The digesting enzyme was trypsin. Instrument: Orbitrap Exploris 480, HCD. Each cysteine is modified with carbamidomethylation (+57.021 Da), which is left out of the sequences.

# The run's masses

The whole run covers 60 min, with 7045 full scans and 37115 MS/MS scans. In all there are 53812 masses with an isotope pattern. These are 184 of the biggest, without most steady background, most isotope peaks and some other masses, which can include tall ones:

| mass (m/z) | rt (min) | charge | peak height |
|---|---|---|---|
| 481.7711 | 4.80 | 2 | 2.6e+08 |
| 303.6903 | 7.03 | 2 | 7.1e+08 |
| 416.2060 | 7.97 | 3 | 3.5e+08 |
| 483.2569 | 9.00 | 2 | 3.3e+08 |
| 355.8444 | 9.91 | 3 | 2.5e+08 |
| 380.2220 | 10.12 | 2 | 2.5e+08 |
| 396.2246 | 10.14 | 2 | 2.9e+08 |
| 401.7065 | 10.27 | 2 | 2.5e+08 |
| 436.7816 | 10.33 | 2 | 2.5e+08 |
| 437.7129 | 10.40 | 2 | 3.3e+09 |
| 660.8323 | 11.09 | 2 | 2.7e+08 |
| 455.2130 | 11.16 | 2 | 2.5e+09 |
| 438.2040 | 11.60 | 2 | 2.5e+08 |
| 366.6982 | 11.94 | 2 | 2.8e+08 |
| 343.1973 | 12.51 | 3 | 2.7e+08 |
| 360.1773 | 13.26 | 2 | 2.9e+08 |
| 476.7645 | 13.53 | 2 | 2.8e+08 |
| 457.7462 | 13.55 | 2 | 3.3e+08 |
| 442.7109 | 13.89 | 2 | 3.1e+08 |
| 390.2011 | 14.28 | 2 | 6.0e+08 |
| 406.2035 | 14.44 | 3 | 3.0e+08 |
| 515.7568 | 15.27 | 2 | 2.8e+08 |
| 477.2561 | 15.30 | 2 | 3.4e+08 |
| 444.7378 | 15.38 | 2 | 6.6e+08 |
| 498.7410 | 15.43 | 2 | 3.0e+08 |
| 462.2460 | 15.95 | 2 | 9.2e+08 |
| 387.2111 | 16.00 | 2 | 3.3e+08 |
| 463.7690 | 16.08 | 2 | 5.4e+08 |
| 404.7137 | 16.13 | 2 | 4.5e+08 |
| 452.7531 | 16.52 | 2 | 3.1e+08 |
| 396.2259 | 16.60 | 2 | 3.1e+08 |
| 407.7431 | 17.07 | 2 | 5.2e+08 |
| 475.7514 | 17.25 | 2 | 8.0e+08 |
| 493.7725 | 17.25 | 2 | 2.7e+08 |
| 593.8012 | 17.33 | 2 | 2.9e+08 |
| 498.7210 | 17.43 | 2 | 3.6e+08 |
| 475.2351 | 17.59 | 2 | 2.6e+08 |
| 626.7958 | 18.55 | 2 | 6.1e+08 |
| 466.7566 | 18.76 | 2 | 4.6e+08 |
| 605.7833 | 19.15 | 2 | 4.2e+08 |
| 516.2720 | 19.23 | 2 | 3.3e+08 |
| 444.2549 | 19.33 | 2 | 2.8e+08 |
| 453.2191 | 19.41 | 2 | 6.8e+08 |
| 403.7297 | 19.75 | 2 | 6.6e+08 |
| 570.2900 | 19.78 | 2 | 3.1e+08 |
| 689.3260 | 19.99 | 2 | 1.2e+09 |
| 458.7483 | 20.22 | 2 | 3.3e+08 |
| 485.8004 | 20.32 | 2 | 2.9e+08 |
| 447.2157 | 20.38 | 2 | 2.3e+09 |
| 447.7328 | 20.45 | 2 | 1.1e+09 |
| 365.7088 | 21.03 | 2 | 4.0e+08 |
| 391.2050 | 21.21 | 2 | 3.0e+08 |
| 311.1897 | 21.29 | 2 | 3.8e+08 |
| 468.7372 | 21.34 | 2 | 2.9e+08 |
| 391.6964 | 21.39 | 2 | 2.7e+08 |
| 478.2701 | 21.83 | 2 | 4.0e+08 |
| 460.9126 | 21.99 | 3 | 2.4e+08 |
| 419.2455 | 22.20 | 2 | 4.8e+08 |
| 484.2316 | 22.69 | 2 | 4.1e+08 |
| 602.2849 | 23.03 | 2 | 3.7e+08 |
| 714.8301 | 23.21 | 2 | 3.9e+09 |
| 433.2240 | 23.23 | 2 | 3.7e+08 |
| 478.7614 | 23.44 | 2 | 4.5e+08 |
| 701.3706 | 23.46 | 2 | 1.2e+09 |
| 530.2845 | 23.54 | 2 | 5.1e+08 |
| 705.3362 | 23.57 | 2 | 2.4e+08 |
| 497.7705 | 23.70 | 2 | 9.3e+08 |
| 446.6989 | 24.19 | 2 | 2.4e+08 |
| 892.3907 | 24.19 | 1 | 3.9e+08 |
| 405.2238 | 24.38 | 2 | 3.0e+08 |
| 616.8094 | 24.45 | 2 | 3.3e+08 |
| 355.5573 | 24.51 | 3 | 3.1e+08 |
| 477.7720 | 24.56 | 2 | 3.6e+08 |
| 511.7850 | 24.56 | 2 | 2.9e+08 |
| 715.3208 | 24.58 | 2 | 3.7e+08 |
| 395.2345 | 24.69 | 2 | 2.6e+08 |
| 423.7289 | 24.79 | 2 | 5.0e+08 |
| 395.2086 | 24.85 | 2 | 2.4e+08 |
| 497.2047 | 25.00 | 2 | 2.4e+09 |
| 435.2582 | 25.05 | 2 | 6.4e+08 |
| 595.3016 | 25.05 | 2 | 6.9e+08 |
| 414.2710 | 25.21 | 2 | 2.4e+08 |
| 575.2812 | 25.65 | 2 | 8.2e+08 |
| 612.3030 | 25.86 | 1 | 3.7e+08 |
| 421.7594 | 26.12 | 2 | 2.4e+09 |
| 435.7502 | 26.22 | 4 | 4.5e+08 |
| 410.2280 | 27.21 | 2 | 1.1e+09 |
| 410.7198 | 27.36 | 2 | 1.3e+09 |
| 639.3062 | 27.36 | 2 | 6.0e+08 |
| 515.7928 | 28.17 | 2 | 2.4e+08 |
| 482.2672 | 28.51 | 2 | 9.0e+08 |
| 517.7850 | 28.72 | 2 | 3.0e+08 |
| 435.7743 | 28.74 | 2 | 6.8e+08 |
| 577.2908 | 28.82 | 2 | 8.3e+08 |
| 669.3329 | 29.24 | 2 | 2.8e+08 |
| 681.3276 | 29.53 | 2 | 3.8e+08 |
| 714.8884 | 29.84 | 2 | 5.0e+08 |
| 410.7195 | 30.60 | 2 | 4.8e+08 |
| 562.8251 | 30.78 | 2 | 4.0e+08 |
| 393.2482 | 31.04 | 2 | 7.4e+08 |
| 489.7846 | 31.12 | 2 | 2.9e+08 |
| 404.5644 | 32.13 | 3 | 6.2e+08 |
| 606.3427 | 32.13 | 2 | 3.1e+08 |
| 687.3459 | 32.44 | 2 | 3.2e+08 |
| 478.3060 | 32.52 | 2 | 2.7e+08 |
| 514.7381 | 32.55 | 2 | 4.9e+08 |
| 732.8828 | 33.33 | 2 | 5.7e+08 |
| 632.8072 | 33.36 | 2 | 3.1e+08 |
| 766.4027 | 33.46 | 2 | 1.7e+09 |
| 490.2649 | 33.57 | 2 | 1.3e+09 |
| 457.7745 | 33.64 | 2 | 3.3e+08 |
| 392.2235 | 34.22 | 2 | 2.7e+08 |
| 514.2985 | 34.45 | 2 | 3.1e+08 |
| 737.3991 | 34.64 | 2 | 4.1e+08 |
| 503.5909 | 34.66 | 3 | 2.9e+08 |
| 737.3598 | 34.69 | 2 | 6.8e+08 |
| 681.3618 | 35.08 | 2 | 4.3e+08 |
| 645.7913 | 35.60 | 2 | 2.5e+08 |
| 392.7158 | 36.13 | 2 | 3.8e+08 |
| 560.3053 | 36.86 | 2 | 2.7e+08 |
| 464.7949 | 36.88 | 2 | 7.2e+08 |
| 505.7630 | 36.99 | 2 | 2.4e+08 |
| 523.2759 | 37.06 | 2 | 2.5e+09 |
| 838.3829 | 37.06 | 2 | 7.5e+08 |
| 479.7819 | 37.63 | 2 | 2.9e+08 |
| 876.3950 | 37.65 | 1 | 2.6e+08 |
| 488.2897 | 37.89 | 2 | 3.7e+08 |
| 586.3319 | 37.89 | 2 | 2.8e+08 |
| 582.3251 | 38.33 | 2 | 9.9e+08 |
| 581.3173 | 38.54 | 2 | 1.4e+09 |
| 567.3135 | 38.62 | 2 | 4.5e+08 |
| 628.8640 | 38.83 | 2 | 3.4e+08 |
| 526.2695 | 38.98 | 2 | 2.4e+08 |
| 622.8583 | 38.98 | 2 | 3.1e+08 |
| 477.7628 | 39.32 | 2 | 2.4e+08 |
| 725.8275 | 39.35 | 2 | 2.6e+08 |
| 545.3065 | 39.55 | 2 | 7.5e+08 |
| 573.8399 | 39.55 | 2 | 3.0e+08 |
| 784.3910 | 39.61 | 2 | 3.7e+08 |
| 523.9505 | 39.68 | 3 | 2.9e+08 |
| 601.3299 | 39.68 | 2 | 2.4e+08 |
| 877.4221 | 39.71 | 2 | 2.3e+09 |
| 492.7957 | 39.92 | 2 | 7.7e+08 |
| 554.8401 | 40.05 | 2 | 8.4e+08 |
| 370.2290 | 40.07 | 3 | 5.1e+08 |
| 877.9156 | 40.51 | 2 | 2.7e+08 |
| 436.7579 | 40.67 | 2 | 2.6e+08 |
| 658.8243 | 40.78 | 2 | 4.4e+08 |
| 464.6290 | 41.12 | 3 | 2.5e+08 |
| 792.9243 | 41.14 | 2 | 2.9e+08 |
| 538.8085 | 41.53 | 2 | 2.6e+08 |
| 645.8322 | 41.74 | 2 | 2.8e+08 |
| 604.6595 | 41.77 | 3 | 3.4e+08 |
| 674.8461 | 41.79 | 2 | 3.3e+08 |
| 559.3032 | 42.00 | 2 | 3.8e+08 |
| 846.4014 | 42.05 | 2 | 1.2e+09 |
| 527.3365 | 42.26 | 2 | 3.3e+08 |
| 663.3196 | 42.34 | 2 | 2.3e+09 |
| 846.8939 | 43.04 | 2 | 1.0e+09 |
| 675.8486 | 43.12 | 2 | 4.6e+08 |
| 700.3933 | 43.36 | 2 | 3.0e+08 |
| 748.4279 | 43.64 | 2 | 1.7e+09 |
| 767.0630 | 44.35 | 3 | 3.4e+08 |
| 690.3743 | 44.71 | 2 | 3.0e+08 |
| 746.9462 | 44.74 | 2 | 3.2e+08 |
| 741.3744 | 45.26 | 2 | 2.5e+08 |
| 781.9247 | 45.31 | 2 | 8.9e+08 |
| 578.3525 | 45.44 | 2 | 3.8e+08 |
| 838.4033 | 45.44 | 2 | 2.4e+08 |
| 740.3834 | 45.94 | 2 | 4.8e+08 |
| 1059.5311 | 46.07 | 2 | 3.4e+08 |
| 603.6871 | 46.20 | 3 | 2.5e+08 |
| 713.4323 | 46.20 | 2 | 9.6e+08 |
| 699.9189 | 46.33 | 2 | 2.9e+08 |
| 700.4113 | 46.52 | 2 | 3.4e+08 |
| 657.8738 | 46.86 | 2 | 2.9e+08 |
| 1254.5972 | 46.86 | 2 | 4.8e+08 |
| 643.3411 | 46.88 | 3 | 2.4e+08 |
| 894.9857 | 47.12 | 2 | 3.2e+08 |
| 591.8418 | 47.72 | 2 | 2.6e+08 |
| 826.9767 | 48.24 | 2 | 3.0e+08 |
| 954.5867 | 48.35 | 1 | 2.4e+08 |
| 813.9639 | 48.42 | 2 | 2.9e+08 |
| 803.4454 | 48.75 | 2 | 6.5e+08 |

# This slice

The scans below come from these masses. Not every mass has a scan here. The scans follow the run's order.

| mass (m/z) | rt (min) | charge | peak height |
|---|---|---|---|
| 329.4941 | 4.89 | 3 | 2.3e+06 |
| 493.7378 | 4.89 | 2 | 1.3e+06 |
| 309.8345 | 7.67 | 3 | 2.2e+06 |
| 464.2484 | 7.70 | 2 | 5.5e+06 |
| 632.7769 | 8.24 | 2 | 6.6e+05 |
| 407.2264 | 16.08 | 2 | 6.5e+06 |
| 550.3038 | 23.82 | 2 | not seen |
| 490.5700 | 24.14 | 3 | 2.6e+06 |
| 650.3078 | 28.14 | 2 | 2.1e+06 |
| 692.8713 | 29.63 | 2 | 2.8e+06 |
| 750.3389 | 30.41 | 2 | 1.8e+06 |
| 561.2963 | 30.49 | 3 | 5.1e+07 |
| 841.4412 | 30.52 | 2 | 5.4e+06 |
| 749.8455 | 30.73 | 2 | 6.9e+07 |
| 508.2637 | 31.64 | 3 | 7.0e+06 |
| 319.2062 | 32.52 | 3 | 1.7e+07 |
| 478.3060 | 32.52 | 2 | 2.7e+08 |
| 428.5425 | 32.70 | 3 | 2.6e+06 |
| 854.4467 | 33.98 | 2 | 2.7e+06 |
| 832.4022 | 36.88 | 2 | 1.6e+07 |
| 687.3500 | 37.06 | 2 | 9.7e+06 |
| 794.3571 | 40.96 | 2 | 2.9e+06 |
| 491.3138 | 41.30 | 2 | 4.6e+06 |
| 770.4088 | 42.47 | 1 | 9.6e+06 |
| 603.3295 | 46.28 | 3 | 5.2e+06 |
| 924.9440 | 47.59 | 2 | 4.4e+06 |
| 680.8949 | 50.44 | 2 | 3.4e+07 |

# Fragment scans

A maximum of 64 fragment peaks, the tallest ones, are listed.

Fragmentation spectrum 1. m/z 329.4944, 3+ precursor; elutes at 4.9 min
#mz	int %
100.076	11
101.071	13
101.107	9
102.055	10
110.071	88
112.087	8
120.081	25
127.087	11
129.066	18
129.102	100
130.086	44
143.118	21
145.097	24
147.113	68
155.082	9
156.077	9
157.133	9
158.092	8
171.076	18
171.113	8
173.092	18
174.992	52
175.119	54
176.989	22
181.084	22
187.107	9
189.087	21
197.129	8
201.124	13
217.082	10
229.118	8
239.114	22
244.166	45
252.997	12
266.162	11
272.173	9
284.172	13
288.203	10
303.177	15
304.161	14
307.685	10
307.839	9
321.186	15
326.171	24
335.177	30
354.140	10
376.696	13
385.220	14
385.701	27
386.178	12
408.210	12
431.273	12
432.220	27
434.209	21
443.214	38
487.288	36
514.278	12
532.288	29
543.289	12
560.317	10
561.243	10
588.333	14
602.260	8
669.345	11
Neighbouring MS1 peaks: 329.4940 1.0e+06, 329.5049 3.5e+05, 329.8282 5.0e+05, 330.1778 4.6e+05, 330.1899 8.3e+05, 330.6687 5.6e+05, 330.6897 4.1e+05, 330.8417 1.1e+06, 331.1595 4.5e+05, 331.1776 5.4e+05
Peaks accounted for:
ion	m/z
y_1	147.113
y_2	284.172
y_3	385.220
y_4	532.288
y_5	669.345
y_5²⁺	335.177
y_6²⁺	385.701
y_7²⁺	443.214
b_2	217.082
b_5	602.260
y_1-H2O	129.102
y_1-NH3	130.086
y_2-H2O	266.162
y_4-H2O	514.278
y_5-H2O²⁺	326.171
y_6-H2O²⁺	376.696
y_7-H2O²⁺	434.209
a_2	189.087
internal DTH	354.140
K immonium	101.107
H immonium	110.071
F immonium	120.081
Ranked matches: {"TDTHFTHK": 0.99}

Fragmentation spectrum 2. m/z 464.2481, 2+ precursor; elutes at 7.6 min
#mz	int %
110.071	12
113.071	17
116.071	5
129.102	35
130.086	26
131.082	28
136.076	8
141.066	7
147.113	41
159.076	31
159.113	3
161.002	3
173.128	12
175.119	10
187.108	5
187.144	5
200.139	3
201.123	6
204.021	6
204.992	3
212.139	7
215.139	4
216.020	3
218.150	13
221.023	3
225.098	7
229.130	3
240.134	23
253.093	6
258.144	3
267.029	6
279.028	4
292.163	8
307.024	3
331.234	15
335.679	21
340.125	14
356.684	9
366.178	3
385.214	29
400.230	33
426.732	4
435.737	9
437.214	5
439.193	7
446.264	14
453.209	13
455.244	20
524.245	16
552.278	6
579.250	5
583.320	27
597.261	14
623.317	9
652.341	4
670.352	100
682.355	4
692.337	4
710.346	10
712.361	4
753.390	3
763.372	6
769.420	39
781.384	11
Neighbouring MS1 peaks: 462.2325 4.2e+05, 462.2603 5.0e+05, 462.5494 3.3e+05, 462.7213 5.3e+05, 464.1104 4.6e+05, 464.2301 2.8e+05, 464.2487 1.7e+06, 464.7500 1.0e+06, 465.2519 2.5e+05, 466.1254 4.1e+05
Peaks accounted for:
ion	m/z
y_1	147.113
y_2	218.150
y_3	331.234
y_4	446.264
y_5	583.320
y_5²⁺	292.163
y_6	670.352
y_6²⁺	335.679
y_7	769.420
y_7²⁺	385.214
y_8²⁺	435.737
b_2	159.076
b_3	258.144
b_6	597.261
b_7	710.346
b_8	781.384
y_1-H2O	129.102
y_1-NH3	130.086
y_2-H2O	200.139
y_2-NH3	201.123
y_6-H2O	652.341
y_8-H2O²⁺	426.732
b_2-H2O	141.066
b_3-H2O	240.134
b_6-H2O	579.250
b_7-H2O	692.337
b_8-H2O	763.372
a_2	131.082
a_7	682.355
a_8	753.390
precursor-H2O²⁺	455.244
internal VS-CO	159.113
internal VS	187.108
internal SH	225.098
internal HD	253.093
internal SHD	340.125
internal HDL	366.178
internal HDLA	437.214
internal VSHD	439.193
internal SHDL	453.209
H immonium	110.071
Ranked matches: {"GTVSHDLAK": 0.99}

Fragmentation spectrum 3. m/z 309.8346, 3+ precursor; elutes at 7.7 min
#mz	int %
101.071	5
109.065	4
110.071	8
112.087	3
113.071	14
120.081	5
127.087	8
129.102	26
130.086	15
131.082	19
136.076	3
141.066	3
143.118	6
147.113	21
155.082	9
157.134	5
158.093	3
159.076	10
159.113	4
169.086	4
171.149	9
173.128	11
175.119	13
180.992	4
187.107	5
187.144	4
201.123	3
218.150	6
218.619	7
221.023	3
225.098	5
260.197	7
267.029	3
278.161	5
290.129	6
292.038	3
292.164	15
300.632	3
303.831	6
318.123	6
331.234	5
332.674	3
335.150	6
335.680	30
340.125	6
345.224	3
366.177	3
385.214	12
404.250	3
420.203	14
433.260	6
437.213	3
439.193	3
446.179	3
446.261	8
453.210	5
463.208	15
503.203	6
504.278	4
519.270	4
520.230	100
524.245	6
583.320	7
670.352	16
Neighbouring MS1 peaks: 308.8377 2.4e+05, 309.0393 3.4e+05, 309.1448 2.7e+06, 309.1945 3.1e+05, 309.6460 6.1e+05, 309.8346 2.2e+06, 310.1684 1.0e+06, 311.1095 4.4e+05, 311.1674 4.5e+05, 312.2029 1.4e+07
The same neutral mass as scan 2, at another charge and at about the same time. Shared peaks include that scan's y_2, y_3, y_4, y_5, y_5²⁺, y_6, y_6²⁺ and y_7²⁺.
Peaks accounted for:
ion	m/z
y_1	147.113
y_2	218.150
y_3	331.234
y_4	446.261
y_5	583.320
y_5²⁺	292.164
y_6	670.352
y_6²⁺	335.680
y_7²⁺	385.214
b_2	159.076
y_1-H2O	129.102
y_1-NH3	130.086
y_2-NH3	201.123
b_2-H2O	141.066
b_6-H2O²⁺	290.129
a_2	131.082
precursor-H2O³⁺	303.831
internal SHD	340.125
internal HDL	366.177
internal HDLA	437.213
internal VSHD	439.193
internal SHDL	453.210
H immonium	110.071
Ranked matches: {"GTVSHDLAK": 0.99}

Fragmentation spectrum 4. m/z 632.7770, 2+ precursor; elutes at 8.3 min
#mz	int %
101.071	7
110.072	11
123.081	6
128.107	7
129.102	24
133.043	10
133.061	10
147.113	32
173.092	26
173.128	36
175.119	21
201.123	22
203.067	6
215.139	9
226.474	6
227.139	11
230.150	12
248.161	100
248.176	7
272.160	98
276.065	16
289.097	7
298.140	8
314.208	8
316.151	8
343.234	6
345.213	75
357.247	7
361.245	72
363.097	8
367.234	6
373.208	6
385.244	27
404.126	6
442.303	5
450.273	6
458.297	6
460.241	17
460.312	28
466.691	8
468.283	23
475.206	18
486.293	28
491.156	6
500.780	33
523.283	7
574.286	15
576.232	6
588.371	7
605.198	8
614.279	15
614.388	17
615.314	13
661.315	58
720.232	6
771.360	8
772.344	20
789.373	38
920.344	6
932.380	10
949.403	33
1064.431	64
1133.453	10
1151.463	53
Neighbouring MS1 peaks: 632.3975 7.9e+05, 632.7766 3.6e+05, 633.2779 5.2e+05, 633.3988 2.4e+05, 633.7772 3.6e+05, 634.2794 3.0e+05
Peaks accounted for:
ion	m/z
y_1	147.113
y_2	248.161
y_3	345.213
y_4	460.241
y_5	574.286
y_6	661.315
y_7	789.373
y_8	949.403
y_8²⁺	475.206
y_9	1064.431
y_10	1151.463
y_10²⁺	576.232
b_2	201.123
b_3	316.151
b_8	920.344
y_1-H2O	129.102
y_2-H2O	230.150
y_7-H2O	771.360
y_7-NH3	772.344
y_8-NH3	932.380
y_8-NH3²⁺	466.691
y_10-H2O	1133.453
b_3-H2O	298.140
a_2	173.128
internal SD	203.067
internal DC	276.065
internal CQ	289.097
internal SDC	363.097
internal DCQ	404.126
internal SDCQ	491.156
Q immonium	101.071
C(cam) immonium	133.043
Ranked matches: {"LSDCQSNDPTK": 0.99}

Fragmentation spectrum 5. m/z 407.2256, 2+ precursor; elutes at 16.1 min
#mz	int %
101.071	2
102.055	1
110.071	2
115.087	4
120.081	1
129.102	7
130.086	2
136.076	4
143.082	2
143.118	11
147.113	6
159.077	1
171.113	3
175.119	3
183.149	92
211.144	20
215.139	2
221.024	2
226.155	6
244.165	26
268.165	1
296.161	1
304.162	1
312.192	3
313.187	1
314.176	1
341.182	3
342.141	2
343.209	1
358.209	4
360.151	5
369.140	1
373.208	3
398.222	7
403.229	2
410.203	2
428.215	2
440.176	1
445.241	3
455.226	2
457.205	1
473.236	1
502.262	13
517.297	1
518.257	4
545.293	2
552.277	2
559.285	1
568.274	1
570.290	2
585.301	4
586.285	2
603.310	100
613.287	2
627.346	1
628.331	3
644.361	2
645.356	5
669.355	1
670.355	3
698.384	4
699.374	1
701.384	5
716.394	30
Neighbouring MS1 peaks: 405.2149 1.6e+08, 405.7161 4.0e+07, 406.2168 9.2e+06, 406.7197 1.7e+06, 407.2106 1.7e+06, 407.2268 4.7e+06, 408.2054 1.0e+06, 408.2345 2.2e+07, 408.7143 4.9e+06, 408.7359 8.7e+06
Peaks accounted for:
ion	m/z
y_1	147.113
y_2	244.165
y_3	358.209
y_4	445.241
y_5	502.262
y_6	603.310
y_7	716.394
b_2	211.144
b_3	312.192
b_6	570.290
y_1-H2O	129.102
y_1-NH3	130.086
y_2-H2O	226.155
y_3-NH3	341.182
y_4-NH3	428.215
y_6-H2O	585.301
y_6-NH3	586.285
y_7-H2O	698.384
y_7-NH3	699.374
b_6-H2O	552.277
a_2	183.149
precursor-H2O²⁺	398.222
internal TG	159.077
internal IT	215.139
internal TGSN	360.151
Ranked matches: {"PITGSNPK": 0.99}

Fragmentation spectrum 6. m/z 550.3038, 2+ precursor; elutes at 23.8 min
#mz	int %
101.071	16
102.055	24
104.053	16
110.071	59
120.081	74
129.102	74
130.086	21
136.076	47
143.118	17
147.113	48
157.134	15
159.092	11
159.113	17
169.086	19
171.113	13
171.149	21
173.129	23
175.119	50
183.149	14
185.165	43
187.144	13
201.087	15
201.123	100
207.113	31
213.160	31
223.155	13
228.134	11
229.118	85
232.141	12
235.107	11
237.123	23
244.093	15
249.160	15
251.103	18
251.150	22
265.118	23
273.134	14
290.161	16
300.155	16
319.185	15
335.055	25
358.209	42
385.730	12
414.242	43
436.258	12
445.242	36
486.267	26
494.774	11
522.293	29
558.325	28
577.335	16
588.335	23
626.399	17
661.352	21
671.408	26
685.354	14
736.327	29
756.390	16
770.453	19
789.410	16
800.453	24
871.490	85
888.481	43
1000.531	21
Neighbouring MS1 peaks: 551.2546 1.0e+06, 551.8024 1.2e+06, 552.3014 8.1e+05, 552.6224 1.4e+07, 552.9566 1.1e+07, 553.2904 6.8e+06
Peaks accounted for:
ion	m/z
y_1	147.113
y_3	358.209
y_4	445.242
y_5	558.325
y_6	671.408
y_7	800.453
y_8	871.490
y_9	1000.531
b_2	229.118
b_3	300.155
y_1-H2O	129.102
y_1-NH3	130.086
a_2	201.123
E immonium	102.055
Ranked matches: {"VEAEIISPNK": 0.99}

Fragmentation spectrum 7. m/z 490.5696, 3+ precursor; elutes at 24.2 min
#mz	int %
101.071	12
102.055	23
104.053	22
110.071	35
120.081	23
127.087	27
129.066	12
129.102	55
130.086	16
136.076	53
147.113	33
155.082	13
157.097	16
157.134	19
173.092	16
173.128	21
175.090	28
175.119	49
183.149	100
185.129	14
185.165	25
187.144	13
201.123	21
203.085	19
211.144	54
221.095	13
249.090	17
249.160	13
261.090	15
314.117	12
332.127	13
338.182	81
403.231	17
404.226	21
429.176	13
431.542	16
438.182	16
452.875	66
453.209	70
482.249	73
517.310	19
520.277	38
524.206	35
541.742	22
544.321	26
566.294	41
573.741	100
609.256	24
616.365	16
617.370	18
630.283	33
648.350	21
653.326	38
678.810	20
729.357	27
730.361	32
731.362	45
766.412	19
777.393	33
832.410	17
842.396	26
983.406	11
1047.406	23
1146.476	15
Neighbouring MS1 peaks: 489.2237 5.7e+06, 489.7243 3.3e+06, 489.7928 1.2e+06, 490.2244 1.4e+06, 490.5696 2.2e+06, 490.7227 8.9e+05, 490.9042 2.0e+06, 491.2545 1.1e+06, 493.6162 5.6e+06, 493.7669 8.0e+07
Peaks accounted for:
ion	m/z
y_1	147.113
y_5	609.256
y_7²⁺	438.182
y_9	1047.406
y_9²⁺	524.206
y_10	1146.476
y_10²⁺	573.741
y_11²⁺	630.283
y_12²⁺	678.810
y_12³⁺	452.875
b_2	211.144
y_1-H2O	129.102
y_1-NH3	130.086
y_7-H2O²⁺	429.176
y_9-CH4SO	983.406
y_10-CH4SO²⁺	541.742
a_2	183.149
E immonium	102.055
M immonium	104.053
H immonium	110.071
y_12³⁺ isotope	453.209
Ranked matches: {"IPIVGDEHADM[Oxidation]EK": 0.99}

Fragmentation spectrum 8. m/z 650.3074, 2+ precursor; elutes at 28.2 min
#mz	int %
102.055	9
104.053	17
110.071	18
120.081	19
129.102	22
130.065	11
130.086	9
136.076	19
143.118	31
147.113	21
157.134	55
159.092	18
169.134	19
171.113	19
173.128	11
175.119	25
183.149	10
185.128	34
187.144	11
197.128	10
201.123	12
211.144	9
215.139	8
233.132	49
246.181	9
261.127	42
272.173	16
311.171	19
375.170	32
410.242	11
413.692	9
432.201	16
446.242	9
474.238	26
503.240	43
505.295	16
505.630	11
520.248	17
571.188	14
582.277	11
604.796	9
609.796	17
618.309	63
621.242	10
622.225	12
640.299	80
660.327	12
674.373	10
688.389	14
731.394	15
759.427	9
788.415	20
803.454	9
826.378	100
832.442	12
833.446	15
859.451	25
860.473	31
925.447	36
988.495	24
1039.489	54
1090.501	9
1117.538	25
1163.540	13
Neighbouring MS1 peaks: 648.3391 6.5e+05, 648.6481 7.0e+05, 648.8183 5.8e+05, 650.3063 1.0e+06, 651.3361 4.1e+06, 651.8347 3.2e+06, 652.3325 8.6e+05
Peaks accounted for:
ion	m/z
y_1	175.119
y_2	272.173
y_3	432.201
y_4	503.240
y_5	640.299
y_6	826.378
y_6²⁺	413.692
y_7	925.447
y_8	1039.489
y_8²⁺	520.248
b_2	261.127
b_3	375.170
b_4	474.238
b_2-CH4SO	197.128
b_3-CH4SO	311.171
b_4-CH4SO	410.242
a_2	233.132
a_4	446.242
precursor-CH4SO²⁺	618.309
M immonium	104.053
H immonium	110.071
W immonium	159.092
Ranked matches: {"M[Oxidation]LNVWHACPR": 0.99}

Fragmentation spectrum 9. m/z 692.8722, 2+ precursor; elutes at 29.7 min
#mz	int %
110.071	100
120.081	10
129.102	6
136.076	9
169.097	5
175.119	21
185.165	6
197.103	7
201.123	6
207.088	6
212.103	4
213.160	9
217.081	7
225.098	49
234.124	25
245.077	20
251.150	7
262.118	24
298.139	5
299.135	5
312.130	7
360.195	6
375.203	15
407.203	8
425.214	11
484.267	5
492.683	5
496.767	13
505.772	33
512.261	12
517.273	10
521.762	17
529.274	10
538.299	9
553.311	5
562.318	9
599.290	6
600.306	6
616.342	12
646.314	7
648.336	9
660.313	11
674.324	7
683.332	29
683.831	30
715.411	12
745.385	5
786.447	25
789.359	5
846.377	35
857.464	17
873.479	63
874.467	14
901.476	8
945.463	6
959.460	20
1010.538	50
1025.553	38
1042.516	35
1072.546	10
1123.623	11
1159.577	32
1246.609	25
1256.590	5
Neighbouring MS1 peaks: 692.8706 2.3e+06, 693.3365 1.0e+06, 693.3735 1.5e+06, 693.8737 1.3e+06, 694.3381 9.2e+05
Peaks accounted for:
ion	m/z
y_1	175.119
y_5	517.273
y_6	616.342
y_7	715.411
y_8	786.447
y_9	873.479
y_10	1010.538
y_10²⁺	505.772
y_11	1123.623
y_11²⁺	562.318
b_2	262.118
b_3	375.203
b_4	512.261
b_5	599.290
y_10-H2O²⁺	496.767
y_11-H2O²⁺	553.311
a_2	234.124
a_4	484.267
internal LH	251.150
H immonium	110.071
F immonium	120.081
Ranked matches: {"NFLHSAVVSGPTR": 0.99}
Further peaks fit a co-eluting peptide: HSSLLGEMPQER [z=2] - b_2 225.098, b_3 312.130, b_4 425.214, y_4 529.274, b_5 538.299, y_5 660.313, y_6 789.359, y_7 846.377, y_8 959.460, y_9 1072.546, y_10 1159.577, y_11 1246.609

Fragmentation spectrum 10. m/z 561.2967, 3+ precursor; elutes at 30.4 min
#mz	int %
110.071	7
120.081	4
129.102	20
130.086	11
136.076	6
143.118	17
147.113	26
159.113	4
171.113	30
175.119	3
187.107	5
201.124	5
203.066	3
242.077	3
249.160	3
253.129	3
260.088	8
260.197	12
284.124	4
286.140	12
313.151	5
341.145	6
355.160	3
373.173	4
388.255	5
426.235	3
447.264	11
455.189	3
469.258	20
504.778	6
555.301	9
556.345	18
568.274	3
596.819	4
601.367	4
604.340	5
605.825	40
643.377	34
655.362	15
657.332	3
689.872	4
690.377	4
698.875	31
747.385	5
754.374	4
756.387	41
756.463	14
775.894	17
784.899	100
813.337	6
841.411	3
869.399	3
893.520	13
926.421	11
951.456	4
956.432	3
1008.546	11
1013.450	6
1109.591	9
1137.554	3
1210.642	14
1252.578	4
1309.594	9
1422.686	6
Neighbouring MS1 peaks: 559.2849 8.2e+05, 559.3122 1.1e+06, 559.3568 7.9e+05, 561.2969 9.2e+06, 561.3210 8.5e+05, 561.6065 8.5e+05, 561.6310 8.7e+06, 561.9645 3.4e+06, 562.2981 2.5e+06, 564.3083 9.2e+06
Peaks accounted for:
ion	m/z
y_1	147.113
y_2	260.197
y_4	388.255
y_6	556.345
y_7	643.377
y_8	756.463
y_9	893.520
y_9²⁺	447.264
y_10	1008.546
y_10²⁺	504.778
y_11	1109.591
y_11²⁺	555.301
y_12	1210.642
y_12²⁺	605.825
y_13²⁺	655.362
y_14²⁺	698.875
y_15²⁺	756.387
y_16²⁺	784.899
b_2	171.113
b_3	286.140
b_4	373.173
b_9	926.421
b_15	1422.686
y_1-H2O	129.102
y_1-NH3	130.086
y_12-H2O²⁺	596.819
y_14-H2O²⁺	689.872
y_15-H2O²⁺	747.385
y_16-H2O²⁺	775.894
b_4-H2O	355.160
a_2	143.118
internal SV-CO	159.113
internal SV	187.107
internal VT	201.124
internal DS	203.066
internal GDS-H2O	242.077
internal GDS	260.088
internal SPAG	313.151
internal TTDH	455.189
H immonium	110.071
y_14-H2O²⁺ isotope	690.377
Ranked matches: {"LGDSVTTDHISPAGAIK": 0.99}

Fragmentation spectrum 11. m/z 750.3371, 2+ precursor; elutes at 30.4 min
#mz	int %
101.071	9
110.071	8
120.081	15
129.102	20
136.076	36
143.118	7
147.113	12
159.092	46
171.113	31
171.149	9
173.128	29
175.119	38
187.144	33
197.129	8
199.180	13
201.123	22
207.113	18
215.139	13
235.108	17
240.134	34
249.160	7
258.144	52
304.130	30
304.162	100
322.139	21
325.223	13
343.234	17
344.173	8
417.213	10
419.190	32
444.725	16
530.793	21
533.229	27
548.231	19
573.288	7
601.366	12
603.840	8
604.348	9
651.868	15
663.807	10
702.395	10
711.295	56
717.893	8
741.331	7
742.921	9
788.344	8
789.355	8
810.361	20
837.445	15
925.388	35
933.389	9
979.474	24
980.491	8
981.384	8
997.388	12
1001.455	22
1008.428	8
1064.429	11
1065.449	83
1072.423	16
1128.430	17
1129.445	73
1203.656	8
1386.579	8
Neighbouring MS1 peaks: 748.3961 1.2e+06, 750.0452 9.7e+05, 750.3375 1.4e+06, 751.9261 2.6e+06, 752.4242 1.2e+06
Peaks accounted for:
ion	m/z
y_1	175.119
y_2	304.162
y_3	419.190
y_4	548.231
y_5	711.295
y_6	810.361
y_7	925.388
y_8	1072.423
y_9	1129.445
y_12	1386.579
b_2	171.113
b_3	258.144
y_8-CH4SO	1008.428
y_9-CH4SO	1065.449
b_3-H2O	240.134
a_2	143.118
precursor-H2O²⁺	741.331
internal SL-CO	173.128
internal SL	201.123
Y immonium	136.076
Ranked matches: {"IGSLGM[Oxidation]DVYEN[Deamidated]ER": 0.99}

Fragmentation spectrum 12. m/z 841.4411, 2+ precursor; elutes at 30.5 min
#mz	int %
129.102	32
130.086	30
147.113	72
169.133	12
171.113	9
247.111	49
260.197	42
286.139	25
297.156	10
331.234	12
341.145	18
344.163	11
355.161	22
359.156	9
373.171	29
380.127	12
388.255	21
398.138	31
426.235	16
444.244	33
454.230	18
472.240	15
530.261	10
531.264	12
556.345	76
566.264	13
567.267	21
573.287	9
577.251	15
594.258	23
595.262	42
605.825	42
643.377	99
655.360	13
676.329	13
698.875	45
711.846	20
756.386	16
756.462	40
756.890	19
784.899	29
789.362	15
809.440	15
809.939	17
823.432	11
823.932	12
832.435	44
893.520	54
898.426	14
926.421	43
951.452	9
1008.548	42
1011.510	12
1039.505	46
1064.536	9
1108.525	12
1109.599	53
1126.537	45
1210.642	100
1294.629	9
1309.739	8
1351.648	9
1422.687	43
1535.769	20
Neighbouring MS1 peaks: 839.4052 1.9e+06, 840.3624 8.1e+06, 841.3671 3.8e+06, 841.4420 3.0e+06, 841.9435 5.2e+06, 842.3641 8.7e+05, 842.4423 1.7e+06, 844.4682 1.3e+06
Same neutral mass as scan 10, in a different charge state and at about the same time. Recurring here: scan 10's y_10, y_11, y_12, y_12²⁺, y_13²⁺, y_14²⁺, y_15²⁺ and y_16²⁺.
Peaks accounted for:
ion	m/z
y_1	147.113
y_2	260.197
y_3	331.234
y_4	388.255
y_6	556.345
y_7	643.377
y_8	756.462
y_9	893.520
y_10	1008.548
y_11	1109.599
y_12	1210.642
y_12²⁺	605.825
y_13²⁺	655.360
y_14²⁺	698.875
y_15²⁺	756.386
y_16²⁺	784.899
b_2	171.113
b_3	286.139
b_4	373.171
b_5	472.240
b_6	573.287
b_8	789.362
b_9	926.421
b_10	1039.505
b_11	1126.537
b_13	1294.629
b_14	1351.648
b_14²⁺	676.329
b_15	1422.687
b_15²⁺	711.846
b_16	1535.769
y_1-H2O	129.102
y_1-NH3	130.086
b_4-H2O	355.161
b_5-H2O	454.230
b_11-H2O	1108.525
a_5	444.244
a_9	898.426
a_10	1011.510
precursor-H2O²⁺	832.435
internal PAGA	297.156
internal GDSV	359.156
y_15²⁺ isotope	756.890
Ranked matches: {"LGDSVTTDHISPAGAIK": 0.99}

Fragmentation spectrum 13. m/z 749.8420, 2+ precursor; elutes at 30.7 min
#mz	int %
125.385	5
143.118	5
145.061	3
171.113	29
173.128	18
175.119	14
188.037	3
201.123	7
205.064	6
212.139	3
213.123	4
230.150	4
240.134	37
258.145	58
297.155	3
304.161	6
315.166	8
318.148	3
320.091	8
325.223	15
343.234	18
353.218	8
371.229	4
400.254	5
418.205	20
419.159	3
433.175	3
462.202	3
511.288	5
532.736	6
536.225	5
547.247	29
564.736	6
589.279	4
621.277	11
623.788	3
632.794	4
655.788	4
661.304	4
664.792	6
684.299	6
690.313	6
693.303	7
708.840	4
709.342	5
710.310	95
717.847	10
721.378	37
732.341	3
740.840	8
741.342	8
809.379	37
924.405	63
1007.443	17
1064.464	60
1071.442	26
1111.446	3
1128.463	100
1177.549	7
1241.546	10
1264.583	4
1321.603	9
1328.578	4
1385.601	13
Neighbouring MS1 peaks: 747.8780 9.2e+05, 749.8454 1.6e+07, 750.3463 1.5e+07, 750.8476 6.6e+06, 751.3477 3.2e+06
Compared with scan 11, the neutral mass is about 0.99 Da lighter. The peaks in common include scan 11's b_2, b_3, y_1 and y_2. Shifted by that mass: scan 11's y_3 to 418.205, y_4 to 547.247, y_5 to 710.310, y_6 to 809.379, y_7 to 924.405.
Peaks accounted for:
ion	m/z
y_1	175.119
y_2	304.161
y_3	418.205
y_4	547.247
y_5	710.310
y_6	809.379
y_7	924.405
y_8	1071.442
y_8²⁺	536.225
y_9	1128.463
y_9²⁺	564.736
y_10	1241.546
y_10²⁺	621.277
y_11	1328.578
y_11²⁺	664.792
y_12	1385.601
y_12²⁺	693.303
b_2	171.113
b_3	258.145
b_4	371.229
b_7	690.313
y_8-CH4SO	1007.443
y_9-CH4SO	1064.464
y_9-NH3	1111.446
y_9-CH4SO²⁺	532.736
y_10-CH4SO	1177.549
y_10-CH4SO²⁺	589.279
y_11-CH4SO	1264.583
y_11-CH4SO²⁺	632.794
y_11-H2O²⁺	655.788
y_12-CH4SO	1321.603
y_12-CH4SO²⁺	661.304
y_12-H2O²⁺	684.299
b_3-H2O	240.134
b_4-H2O	353.218
b_6-CH4SO	511.288
a_2	143.118
a_3	230.150
a_4	343.234
precursor-CH4SO²⁺	717.847
precursor-H2O²⁺	740.840
internal GS	145.061
internal SL-CO	173.128
internal SL	201.123
internal GM[Oxidation]	205.064
internal GSLG	315.166
internal LGM[Oxidation]	318.148
internal GM[Oxidation]D	320.091
internal GM[Oxidation]DV	419.159
internal LGM[Oxidation]D	433.175
precursor-H2O²⁺ isotope	741.342
Ranked matches: {"IGSLGM[Oxidation]DVYENER": 0.99}

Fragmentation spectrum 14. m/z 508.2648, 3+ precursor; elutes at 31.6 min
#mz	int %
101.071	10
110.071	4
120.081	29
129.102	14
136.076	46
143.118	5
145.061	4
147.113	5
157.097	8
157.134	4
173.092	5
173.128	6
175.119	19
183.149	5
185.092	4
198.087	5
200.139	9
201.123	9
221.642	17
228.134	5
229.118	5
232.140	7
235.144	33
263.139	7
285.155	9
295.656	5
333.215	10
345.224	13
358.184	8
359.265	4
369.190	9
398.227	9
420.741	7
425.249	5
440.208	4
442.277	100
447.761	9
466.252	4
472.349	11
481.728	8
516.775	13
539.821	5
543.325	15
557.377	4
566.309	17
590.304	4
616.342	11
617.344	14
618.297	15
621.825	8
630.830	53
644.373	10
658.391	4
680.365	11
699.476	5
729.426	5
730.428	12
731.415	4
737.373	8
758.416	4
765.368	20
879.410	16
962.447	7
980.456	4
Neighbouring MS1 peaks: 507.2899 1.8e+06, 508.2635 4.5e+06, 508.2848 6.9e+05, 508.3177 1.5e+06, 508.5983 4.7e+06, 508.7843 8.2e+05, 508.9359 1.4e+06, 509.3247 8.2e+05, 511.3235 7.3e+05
Peaks accounted for:
ion	m/z
y_1	175.119
y_2	232.140
y_3	345.224
y_4	442.277
y_4²⁺	221.642
y_5	543.325
y_6	644.373
y_7	758.416
b_2	145.061
b_4	358.184
b_6	618.297
b_7	765.368
b_8	879.410
b_8²⁺	440.208
b_9	980.456
y_4-NH3	425.249
b_9-H2O	962.447
b_9-H2O²⁺	481.728
a_6	590.304
a_7	737.373
F immonium	120.081
Y immonium	136.076
Ranked matches: {"SGGRPYFNTTPLGR": 0.99}

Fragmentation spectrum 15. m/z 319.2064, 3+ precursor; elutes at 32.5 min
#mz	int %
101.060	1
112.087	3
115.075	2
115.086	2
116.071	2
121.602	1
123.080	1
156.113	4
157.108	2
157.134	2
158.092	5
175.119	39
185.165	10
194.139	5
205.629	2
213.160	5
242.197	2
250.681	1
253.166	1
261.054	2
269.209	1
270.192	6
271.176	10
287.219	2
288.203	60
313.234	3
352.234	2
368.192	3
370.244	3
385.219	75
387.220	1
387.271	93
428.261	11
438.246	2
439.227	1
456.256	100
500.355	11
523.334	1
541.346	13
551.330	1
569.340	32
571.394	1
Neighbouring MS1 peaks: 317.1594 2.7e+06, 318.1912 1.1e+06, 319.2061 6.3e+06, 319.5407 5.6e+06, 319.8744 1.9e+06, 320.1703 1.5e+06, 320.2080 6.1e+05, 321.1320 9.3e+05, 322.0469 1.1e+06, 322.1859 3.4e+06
Peaks accounted for:
ion	m/z
y_1	175.119
y_2	288.203
y_3	387.271
y_3²⁺	194.139
y_4	500.355
y_4²⁺	250.681
y_5	571.394
b_2	270.192
b_3	385.219
b_4	456.256
b_5	569.340
y_1-H2O	157.108
y_1-NH3	158.092
y_2-NH3	271.176
y_3-NH3	370.244
b_2-NH3	253.166
b_3-NH3	368.192
b_4-H2O	438.246
b_4-NH3	439.227
b_5-H2O	551.330
a_2	242.197
a_4	428.261
a_5	541.346
internal LV-CO	185.165
internal LV	213.160
R-NH3 immonium	112.087
Ranked matches: {"RLDALVLR": 0.99}

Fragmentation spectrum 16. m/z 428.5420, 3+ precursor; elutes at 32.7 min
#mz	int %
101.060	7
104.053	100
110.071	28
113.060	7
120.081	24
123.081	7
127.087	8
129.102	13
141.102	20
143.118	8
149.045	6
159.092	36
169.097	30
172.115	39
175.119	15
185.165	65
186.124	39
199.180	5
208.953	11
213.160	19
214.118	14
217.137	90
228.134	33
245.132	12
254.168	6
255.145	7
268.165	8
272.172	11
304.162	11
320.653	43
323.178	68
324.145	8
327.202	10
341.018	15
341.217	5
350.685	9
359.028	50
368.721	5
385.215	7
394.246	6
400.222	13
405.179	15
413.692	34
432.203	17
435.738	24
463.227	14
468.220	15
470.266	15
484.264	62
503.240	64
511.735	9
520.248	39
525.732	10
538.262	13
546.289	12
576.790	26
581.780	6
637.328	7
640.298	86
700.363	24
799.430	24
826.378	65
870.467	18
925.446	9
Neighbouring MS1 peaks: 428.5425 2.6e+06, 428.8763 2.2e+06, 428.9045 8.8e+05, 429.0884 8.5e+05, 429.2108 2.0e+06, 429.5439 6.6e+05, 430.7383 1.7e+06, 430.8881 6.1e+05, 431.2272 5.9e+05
Against scan 8, the neutral mass is about 16.00 Da lighter. The peaks in common include scan 8's y_2, y_3, y_4, y_5, y_6, y_6²⁺, y_7 and y_8²⁺. Moved by the same mass: that scan's b_2 to 245.132.
Peaks accounted for:
ion	m/z
y_1	175.119
y_2	272.172
y_3	432.203
y_4	503.240
y_5	640.298
y_5²⁺	320.653
y_6	826.378
y_6²⁺	413.692
y_7	925.446
y_7²⁺	463.227
y_8²⁺	520.248
y_9²⁺	576.790
b_2	245.132
y_2-NH3	255.145
y_6-NH3²⁺	405.179
y_8-NH3²⁺	511.735
a_2	217.137
internal NV-CO	186.124
internal NV	214.118
internal LN	228.134
internal WH	324.145
internal LNV	327.202
M immonium	104.053
H immonium	110.071
W immonium	159.092
Ranked matches: {"MLNVWHACPR": 0.99}

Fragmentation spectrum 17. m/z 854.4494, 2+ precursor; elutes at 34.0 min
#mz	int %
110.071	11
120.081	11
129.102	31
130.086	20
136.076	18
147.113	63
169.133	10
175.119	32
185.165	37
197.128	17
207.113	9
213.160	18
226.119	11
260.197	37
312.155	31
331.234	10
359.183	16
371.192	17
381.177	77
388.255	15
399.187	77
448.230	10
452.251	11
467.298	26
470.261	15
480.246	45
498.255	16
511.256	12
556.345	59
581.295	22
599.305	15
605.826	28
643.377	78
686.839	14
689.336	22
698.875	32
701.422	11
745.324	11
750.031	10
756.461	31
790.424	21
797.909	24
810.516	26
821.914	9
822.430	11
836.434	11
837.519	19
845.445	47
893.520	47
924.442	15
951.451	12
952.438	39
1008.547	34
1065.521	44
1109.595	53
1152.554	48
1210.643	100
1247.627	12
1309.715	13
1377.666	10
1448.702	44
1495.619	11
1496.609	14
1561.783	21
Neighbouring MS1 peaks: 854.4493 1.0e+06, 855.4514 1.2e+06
Against scan 10, this peptide measures about 26.02 Da heavier. Shared peaks include that scan's y_7, y_8, y_9, y_10, y_11, y_12, y_12²⁺ and y_14²⁺. Shifted by that mass: that scan's b_2 to 197.128, b_3 to 312.155, b_4 to 399.187, b_9 to 952.438, b_15 to 1448.702.
Peaks accounted for:
ion	m/z
y_1	147.113
y_2	260.197
y_3	331.234
y_4	388.255
y_6	556.345
y_7	643.377
y_8	756.461
y_9	893.520
y_10	1008.547
y_11	1109.595
y_12	1210.643
y_12²⁺	605.826
y_13	1309.715
y_14²⁺	698.875
b_2	197.128
b_3	312.155
b_4	399.187
b_5	498.255
b_6	599.305
b_9	952.438
b_10	1065.521
b_11	1152.554
b_14	1377.666
b_14²⁺	689.336
b_15	1448.702
b_16	1561.783
y_1-H2O	129.102
y_1-NH3	130.086
b_4-H2O	381.177
b_5-H2O	480.246
b_6-H2O	581.295
a_2	169.133
a_4	371.192
a_5	470.261
a_9	924.442
precursor-H2O²⁺	845.445
internal PAG	226.119
H immonium	110.071
Ranked matches: {"[Delta:H(2)C(2)]-LGDSVTTDHISPAGAIK": 0.60}

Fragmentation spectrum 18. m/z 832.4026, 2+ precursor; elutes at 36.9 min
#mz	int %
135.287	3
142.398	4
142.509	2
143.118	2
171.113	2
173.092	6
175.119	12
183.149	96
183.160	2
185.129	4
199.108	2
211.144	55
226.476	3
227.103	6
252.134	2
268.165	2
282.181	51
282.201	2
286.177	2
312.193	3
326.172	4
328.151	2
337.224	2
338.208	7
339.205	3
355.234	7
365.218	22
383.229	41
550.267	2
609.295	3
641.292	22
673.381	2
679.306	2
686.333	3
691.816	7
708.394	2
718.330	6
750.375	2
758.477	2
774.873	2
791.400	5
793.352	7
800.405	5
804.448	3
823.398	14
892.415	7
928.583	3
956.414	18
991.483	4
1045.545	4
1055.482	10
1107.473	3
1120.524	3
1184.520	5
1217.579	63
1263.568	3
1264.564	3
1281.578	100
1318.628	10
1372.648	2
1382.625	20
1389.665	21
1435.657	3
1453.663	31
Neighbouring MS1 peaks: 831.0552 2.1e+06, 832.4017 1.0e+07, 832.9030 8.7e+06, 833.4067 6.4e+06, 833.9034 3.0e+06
Peaks accounted for:
ion	m/z
y_1	175.119
y_4	550.267
y_5	679.306
y_6	793.352
y_7	956.414
y_8	1055.482
y_9	1184.520
y_10	1281.578
y_10²⁺	641.292
y_11	1382.625
y_11²⁺	691.816
y_12	1453.663
b_2	211.144
b_3	282.181
b_4	383.229
b_7	708.394
y_7-CH4SO	892.415
y_8-CH4SO	991.483
y_9-CH4SO	1120.524
y_10-CH4SO	1217.579
y_10-H2O	1263.568
y_10-CH4SO²⁺	609.295
y_11-CH4SO	1318.628
y_12-CH4SO	1389.665
y_12-H2O	1435.657
y_12-H2O²⁺	718.330
y_13-H2O²⁺	774.873
b_4-H2O	365.218
a_2	183.149
a_4	355.234
precursor-CH4SO²⁺	800.405
precursor-H2O²⁺	823.398
internal TP-CO	171.113
internal AT	173.092
internal IA	185.129
internal TP	199.108
internal PE	227.103
internal IAT-H2O	268.165
internal IAT	286.177
internal PEV	326.172
internal TPE	328.151
y_10-H2O isotope	1264.564
Ranked matches: {"PIATPEVYNEM[Oxidation]LDR": 0.99}

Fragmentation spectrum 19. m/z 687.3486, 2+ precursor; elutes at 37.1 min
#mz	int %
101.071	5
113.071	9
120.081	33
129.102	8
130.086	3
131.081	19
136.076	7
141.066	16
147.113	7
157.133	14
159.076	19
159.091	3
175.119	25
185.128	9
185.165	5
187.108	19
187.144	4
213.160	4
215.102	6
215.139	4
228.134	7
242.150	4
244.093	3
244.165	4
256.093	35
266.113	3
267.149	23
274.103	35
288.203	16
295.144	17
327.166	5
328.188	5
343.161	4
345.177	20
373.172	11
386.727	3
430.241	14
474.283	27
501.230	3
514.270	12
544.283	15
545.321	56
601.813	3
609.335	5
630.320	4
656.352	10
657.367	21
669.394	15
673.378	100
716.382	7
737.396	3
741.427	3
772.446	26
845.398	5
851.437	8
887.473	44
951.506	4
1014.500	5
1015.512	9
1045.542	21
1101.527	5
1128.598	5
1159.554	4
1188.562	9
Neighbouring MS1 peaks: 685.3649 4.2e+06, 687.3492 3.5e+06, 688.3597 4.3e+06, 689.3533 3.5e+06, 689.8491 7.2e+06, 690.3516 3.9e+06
Peaks accounted for:
ion	m/z
y_1	147.113
y_2	244.165
y_3	430.241
y_7	845.398
y_9	1015.512
y_11	1159.554
b_2	215.139
y_1-H2O	129.102
y_1-NH3	130.086
y_4-NH3	514.270
a_2	187.144
W immonium	159.091
Ranked matches: {"LTGSGLGCPTWPK": 0.90}

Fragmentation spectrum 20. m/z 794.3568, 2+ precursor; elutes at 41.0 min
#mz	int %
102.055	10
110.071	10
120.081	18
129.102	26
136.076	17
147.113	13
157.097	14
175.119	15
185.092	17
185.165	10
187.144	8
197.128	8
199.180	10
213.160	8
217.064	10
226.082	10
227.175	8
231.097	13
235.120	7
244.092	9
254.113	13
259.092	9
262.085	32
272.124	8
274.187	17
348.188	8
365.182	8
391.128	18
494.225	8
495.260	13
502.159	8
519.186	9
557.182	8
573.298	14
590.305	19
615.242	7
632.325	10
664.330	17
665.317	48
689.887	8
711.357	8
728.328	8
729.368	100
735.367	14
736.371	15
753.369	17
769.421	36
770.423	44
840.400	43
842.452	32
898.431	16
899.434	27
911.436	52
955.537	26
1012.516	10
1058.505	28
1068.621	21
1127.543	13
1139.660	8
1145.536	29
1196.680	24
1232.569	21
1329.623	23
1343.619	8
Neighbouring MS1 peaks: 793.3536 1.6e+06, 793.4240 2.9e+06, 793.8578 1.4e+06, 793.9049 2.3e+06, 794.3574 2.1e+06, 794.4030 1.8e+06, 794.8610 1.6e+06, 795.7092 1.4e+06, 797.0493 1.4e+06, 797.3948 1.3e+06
Peaks accounted for:
ion	m/z
y_1	175.119
y_5	590.305
y_6	753.369
y_7	840.400
y_8	911.436
y_9	1058.505
y_10	1145.536
y_11	1232.569
y_12	1329.623
y_12²⁺	665.317
b_2	259.092
a_1	102.055
a_2	231.097
internal PSS-H2O	254.113
internal PSS	272.124
F immonium	120.081
Y immonium	136.076
Ranked matches: {"EEPSSFASYGTWAR": 0.99}

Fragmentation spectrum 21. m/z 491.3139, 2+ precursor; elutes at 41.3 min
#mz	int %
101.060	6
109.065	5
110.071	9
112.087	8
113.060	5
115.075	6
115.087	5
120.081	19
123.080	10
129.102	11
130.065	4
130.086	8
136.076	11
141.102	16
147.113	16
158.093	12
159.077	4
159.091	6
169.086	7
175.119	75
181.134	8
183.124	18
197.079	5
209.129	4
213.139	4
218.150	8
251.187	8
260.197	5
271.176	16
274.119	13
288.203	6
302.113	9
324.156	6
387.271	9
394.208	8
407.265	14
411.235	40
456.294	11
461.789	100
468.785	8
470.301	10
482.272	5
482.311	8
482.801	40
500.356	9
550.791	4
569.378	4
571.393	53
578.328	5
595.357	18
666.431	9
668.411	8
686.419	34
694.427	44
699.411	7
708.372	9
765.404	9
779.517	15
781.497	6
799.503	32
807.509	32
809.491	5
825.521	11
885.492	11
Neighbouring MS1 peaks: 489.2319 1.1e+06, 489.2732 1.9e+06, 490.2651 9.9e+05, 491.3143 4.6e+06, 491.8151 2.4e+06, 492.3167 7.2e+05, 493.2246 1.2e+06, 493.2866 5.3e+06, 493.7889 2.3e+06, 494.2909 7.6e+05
Compared with scan 15, the neutral mass is about 26.02 Da heavier. Recurring here: that scan's y_1, y_2, y_3, y_4 and y_5. Moved by the same mass: that scan's b_3 to 411.235, b_4 to 482.272, b_5 to 595.357.
Peaks accounted for:
ion	m/z
y_1	175.119
y_2	288.203
y_3	387.271
y_4	500.356
y_5	571.393
y_6	686.419
y_7	799.503
b_1	183.124
b_3	411.235
b_4	482.272
b_5	595.357
b_6	694.427
b_7	807.509
y_1-NH3	158.093
y_2-NH3	271.176
y_6-H2O	668.411
y_7-H2O	781.497
b_3-NH3	394.208
b_5-NH3	578.328
a_6	666.431
a_7	779.517
precursor-H2O²⁺	482.311
precursor-NH3²⁺	482.801
R-NH3 immonium	112.087
Ranked matches: {"[Delta:H(2)C(2)]-RLDALVLR": 0.90}

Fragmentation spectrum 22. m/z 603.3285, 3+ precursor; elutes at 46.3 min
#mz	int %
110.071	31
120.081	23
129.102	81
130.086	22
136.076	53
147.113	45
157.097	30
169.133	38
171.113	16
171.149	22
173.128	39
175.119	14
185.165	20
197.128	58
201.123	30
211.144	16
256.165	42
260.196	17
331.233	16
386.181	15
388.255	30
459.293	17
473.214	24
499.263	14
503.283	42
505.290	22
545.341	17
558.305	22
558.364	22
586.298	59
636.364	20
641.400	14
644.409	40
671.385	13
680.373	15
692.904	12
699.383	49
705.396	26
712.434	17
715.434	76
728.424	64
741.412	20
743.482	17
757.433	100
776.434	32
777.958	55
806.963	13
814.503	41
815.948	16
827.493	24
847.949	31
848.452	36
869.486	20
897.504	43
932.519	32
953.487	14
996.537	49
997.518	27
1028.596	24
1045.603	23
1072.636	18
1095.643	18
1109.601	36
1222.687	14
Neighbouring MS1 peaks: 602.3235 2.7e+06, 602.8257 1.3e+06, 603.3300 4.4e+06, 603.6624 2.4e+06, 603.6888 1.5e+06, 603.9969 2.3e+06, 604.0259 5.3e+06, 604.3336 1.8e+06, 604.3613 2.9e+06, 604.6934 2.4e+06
Peaks accounted for:
ion	m/z
y_1	147.113
y_2	260.196
y_3	331.233
y_4	459.293
y_5	558.364
y_6	705.396
y_7	776.434
y_10	1109.601
y_11	1222.687
y_12²⁺	680.373
y_15²⁺	847.949
b_2	201.123
b_5	586.298
b_6	699.383
b_8	869.486
y_1-H2O	129.102
y_1-NH3	130.086
y_6-CH4SO	641.400
y_7-CH4SO	712.434
y_9-CH4SO	932.519
y_10-CH4SO	1045.603
y_15-CH4SO²⁺	815.948
a_2	173.128
a_5	558.305
a_6	671.385
internal FTH	386.181
internal SFTH	473.214
internal FTHL	499.263
H immonium	110.071
F immonium	120.081
Y immonium	136.076
y_15²⁺ isotope	848.452
Ranked matches: {"ISFTHLIGYAM[Oxidation]VQAIK": 0.99}
Further peaks fit a co-eluting peptide: VPVPTGSVTDLVVELKR [z=3] - y_1 175.119, b_2 197.128, y_4 545.341, y_5 644.409, y_6 743.482, b_10 953.487, y_9 1072.636

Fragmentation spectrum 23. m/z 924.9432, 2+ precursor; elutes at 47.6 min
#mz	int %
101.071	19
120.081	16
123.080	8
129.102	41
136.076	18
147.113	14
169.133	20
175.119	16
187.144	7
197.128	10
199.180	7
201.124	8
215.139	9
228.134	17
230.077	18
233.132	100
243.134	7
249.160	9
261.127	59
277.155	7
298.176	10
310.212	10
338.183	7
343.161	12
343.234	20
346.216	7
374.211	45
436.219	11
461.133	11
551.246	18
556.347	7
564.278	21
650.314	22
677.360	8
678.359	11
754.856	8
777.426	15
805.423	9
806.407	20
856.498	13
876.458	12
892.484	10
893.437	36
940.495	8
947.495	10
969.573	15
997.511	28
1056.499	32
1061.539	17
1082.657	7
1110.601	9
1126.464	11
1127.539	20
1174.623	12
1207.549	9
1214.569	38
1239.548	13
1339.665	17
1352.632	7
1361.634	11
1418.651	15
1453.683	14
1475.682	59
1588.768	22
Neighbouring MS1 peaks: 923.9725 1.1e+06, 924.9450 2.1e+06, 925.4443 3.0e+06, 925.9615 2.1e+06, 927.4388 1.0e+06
Peaks accounted for: nothing assigned
Ranked matches: unassigned
Seems to contain ions of: SPLVTLLDADADAETYR [z=2] - y_1 175.119, b_3 298.176, y_2 338.183, y_10 1126.464, y_11 1239.548, y_12 1352.632, y_13 1453.683

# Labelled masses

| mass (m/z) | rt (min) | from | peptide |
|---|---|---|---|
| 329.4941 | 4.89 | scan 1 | TDTHFTHK |
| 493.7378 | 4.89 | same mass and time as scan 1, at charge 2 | TDTHFTHK |
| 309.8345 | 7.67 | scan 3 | GTVSHDLAK |
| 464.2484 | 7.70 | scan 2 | GTVSHDLAK |
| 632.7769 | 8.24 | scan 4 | LSDCQSNDPTK |
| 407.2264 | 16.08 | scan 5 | PITGSNPK |
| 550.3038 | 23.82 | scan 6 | VEAEIISPNK |
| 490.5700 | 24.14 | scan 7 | IPIVGDEHADM[Oxidation]EK |
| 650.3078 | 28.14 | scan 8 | M[Oxidation]LNVWHACPR |
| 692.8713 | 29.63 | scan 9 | NFLHSAVVSGPTR |
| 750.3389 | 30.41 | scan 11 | IGSLGM[Oxidation]DVYEN[Deamidated]ER |
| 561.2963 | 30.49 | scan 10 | LGDSVTTDHISPAGAIK |
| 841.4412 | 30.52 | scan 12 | LGDSVTTDHISPAGAIK |
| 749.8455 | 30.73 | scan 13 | IGSLGM[Oxidation]DVYENER |
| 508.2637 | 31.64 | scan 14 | SGGRPYFNTTPLGR |
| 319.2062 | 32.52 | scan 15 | RLDALVLR |
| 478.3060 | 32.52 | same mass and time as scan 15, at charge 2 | RLDALVLR |
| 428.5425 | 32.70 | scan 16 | MLNVWHACPR |
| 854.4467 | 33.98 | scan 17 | [Delta:H(2)C(2)]-LGDSVTTDHISPAGAIK (uncertain) |
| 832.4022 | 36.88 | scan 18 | PIATPEVYNEM[Oxidation]LDR |
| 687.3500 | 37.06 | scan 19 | LTGSGLGCPTWPK |
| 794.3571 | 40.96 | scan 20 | EEPSSFASYGTWAR |
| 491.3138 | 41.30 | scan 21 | [Delta:H(2)C(2)]-RLDALVLR |
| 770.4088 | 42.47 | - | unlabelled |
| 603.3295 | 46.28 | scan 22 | ISFTHLIGYAM[Oxidation]VQAIK |
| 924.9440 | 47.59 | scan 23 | unlabelled |
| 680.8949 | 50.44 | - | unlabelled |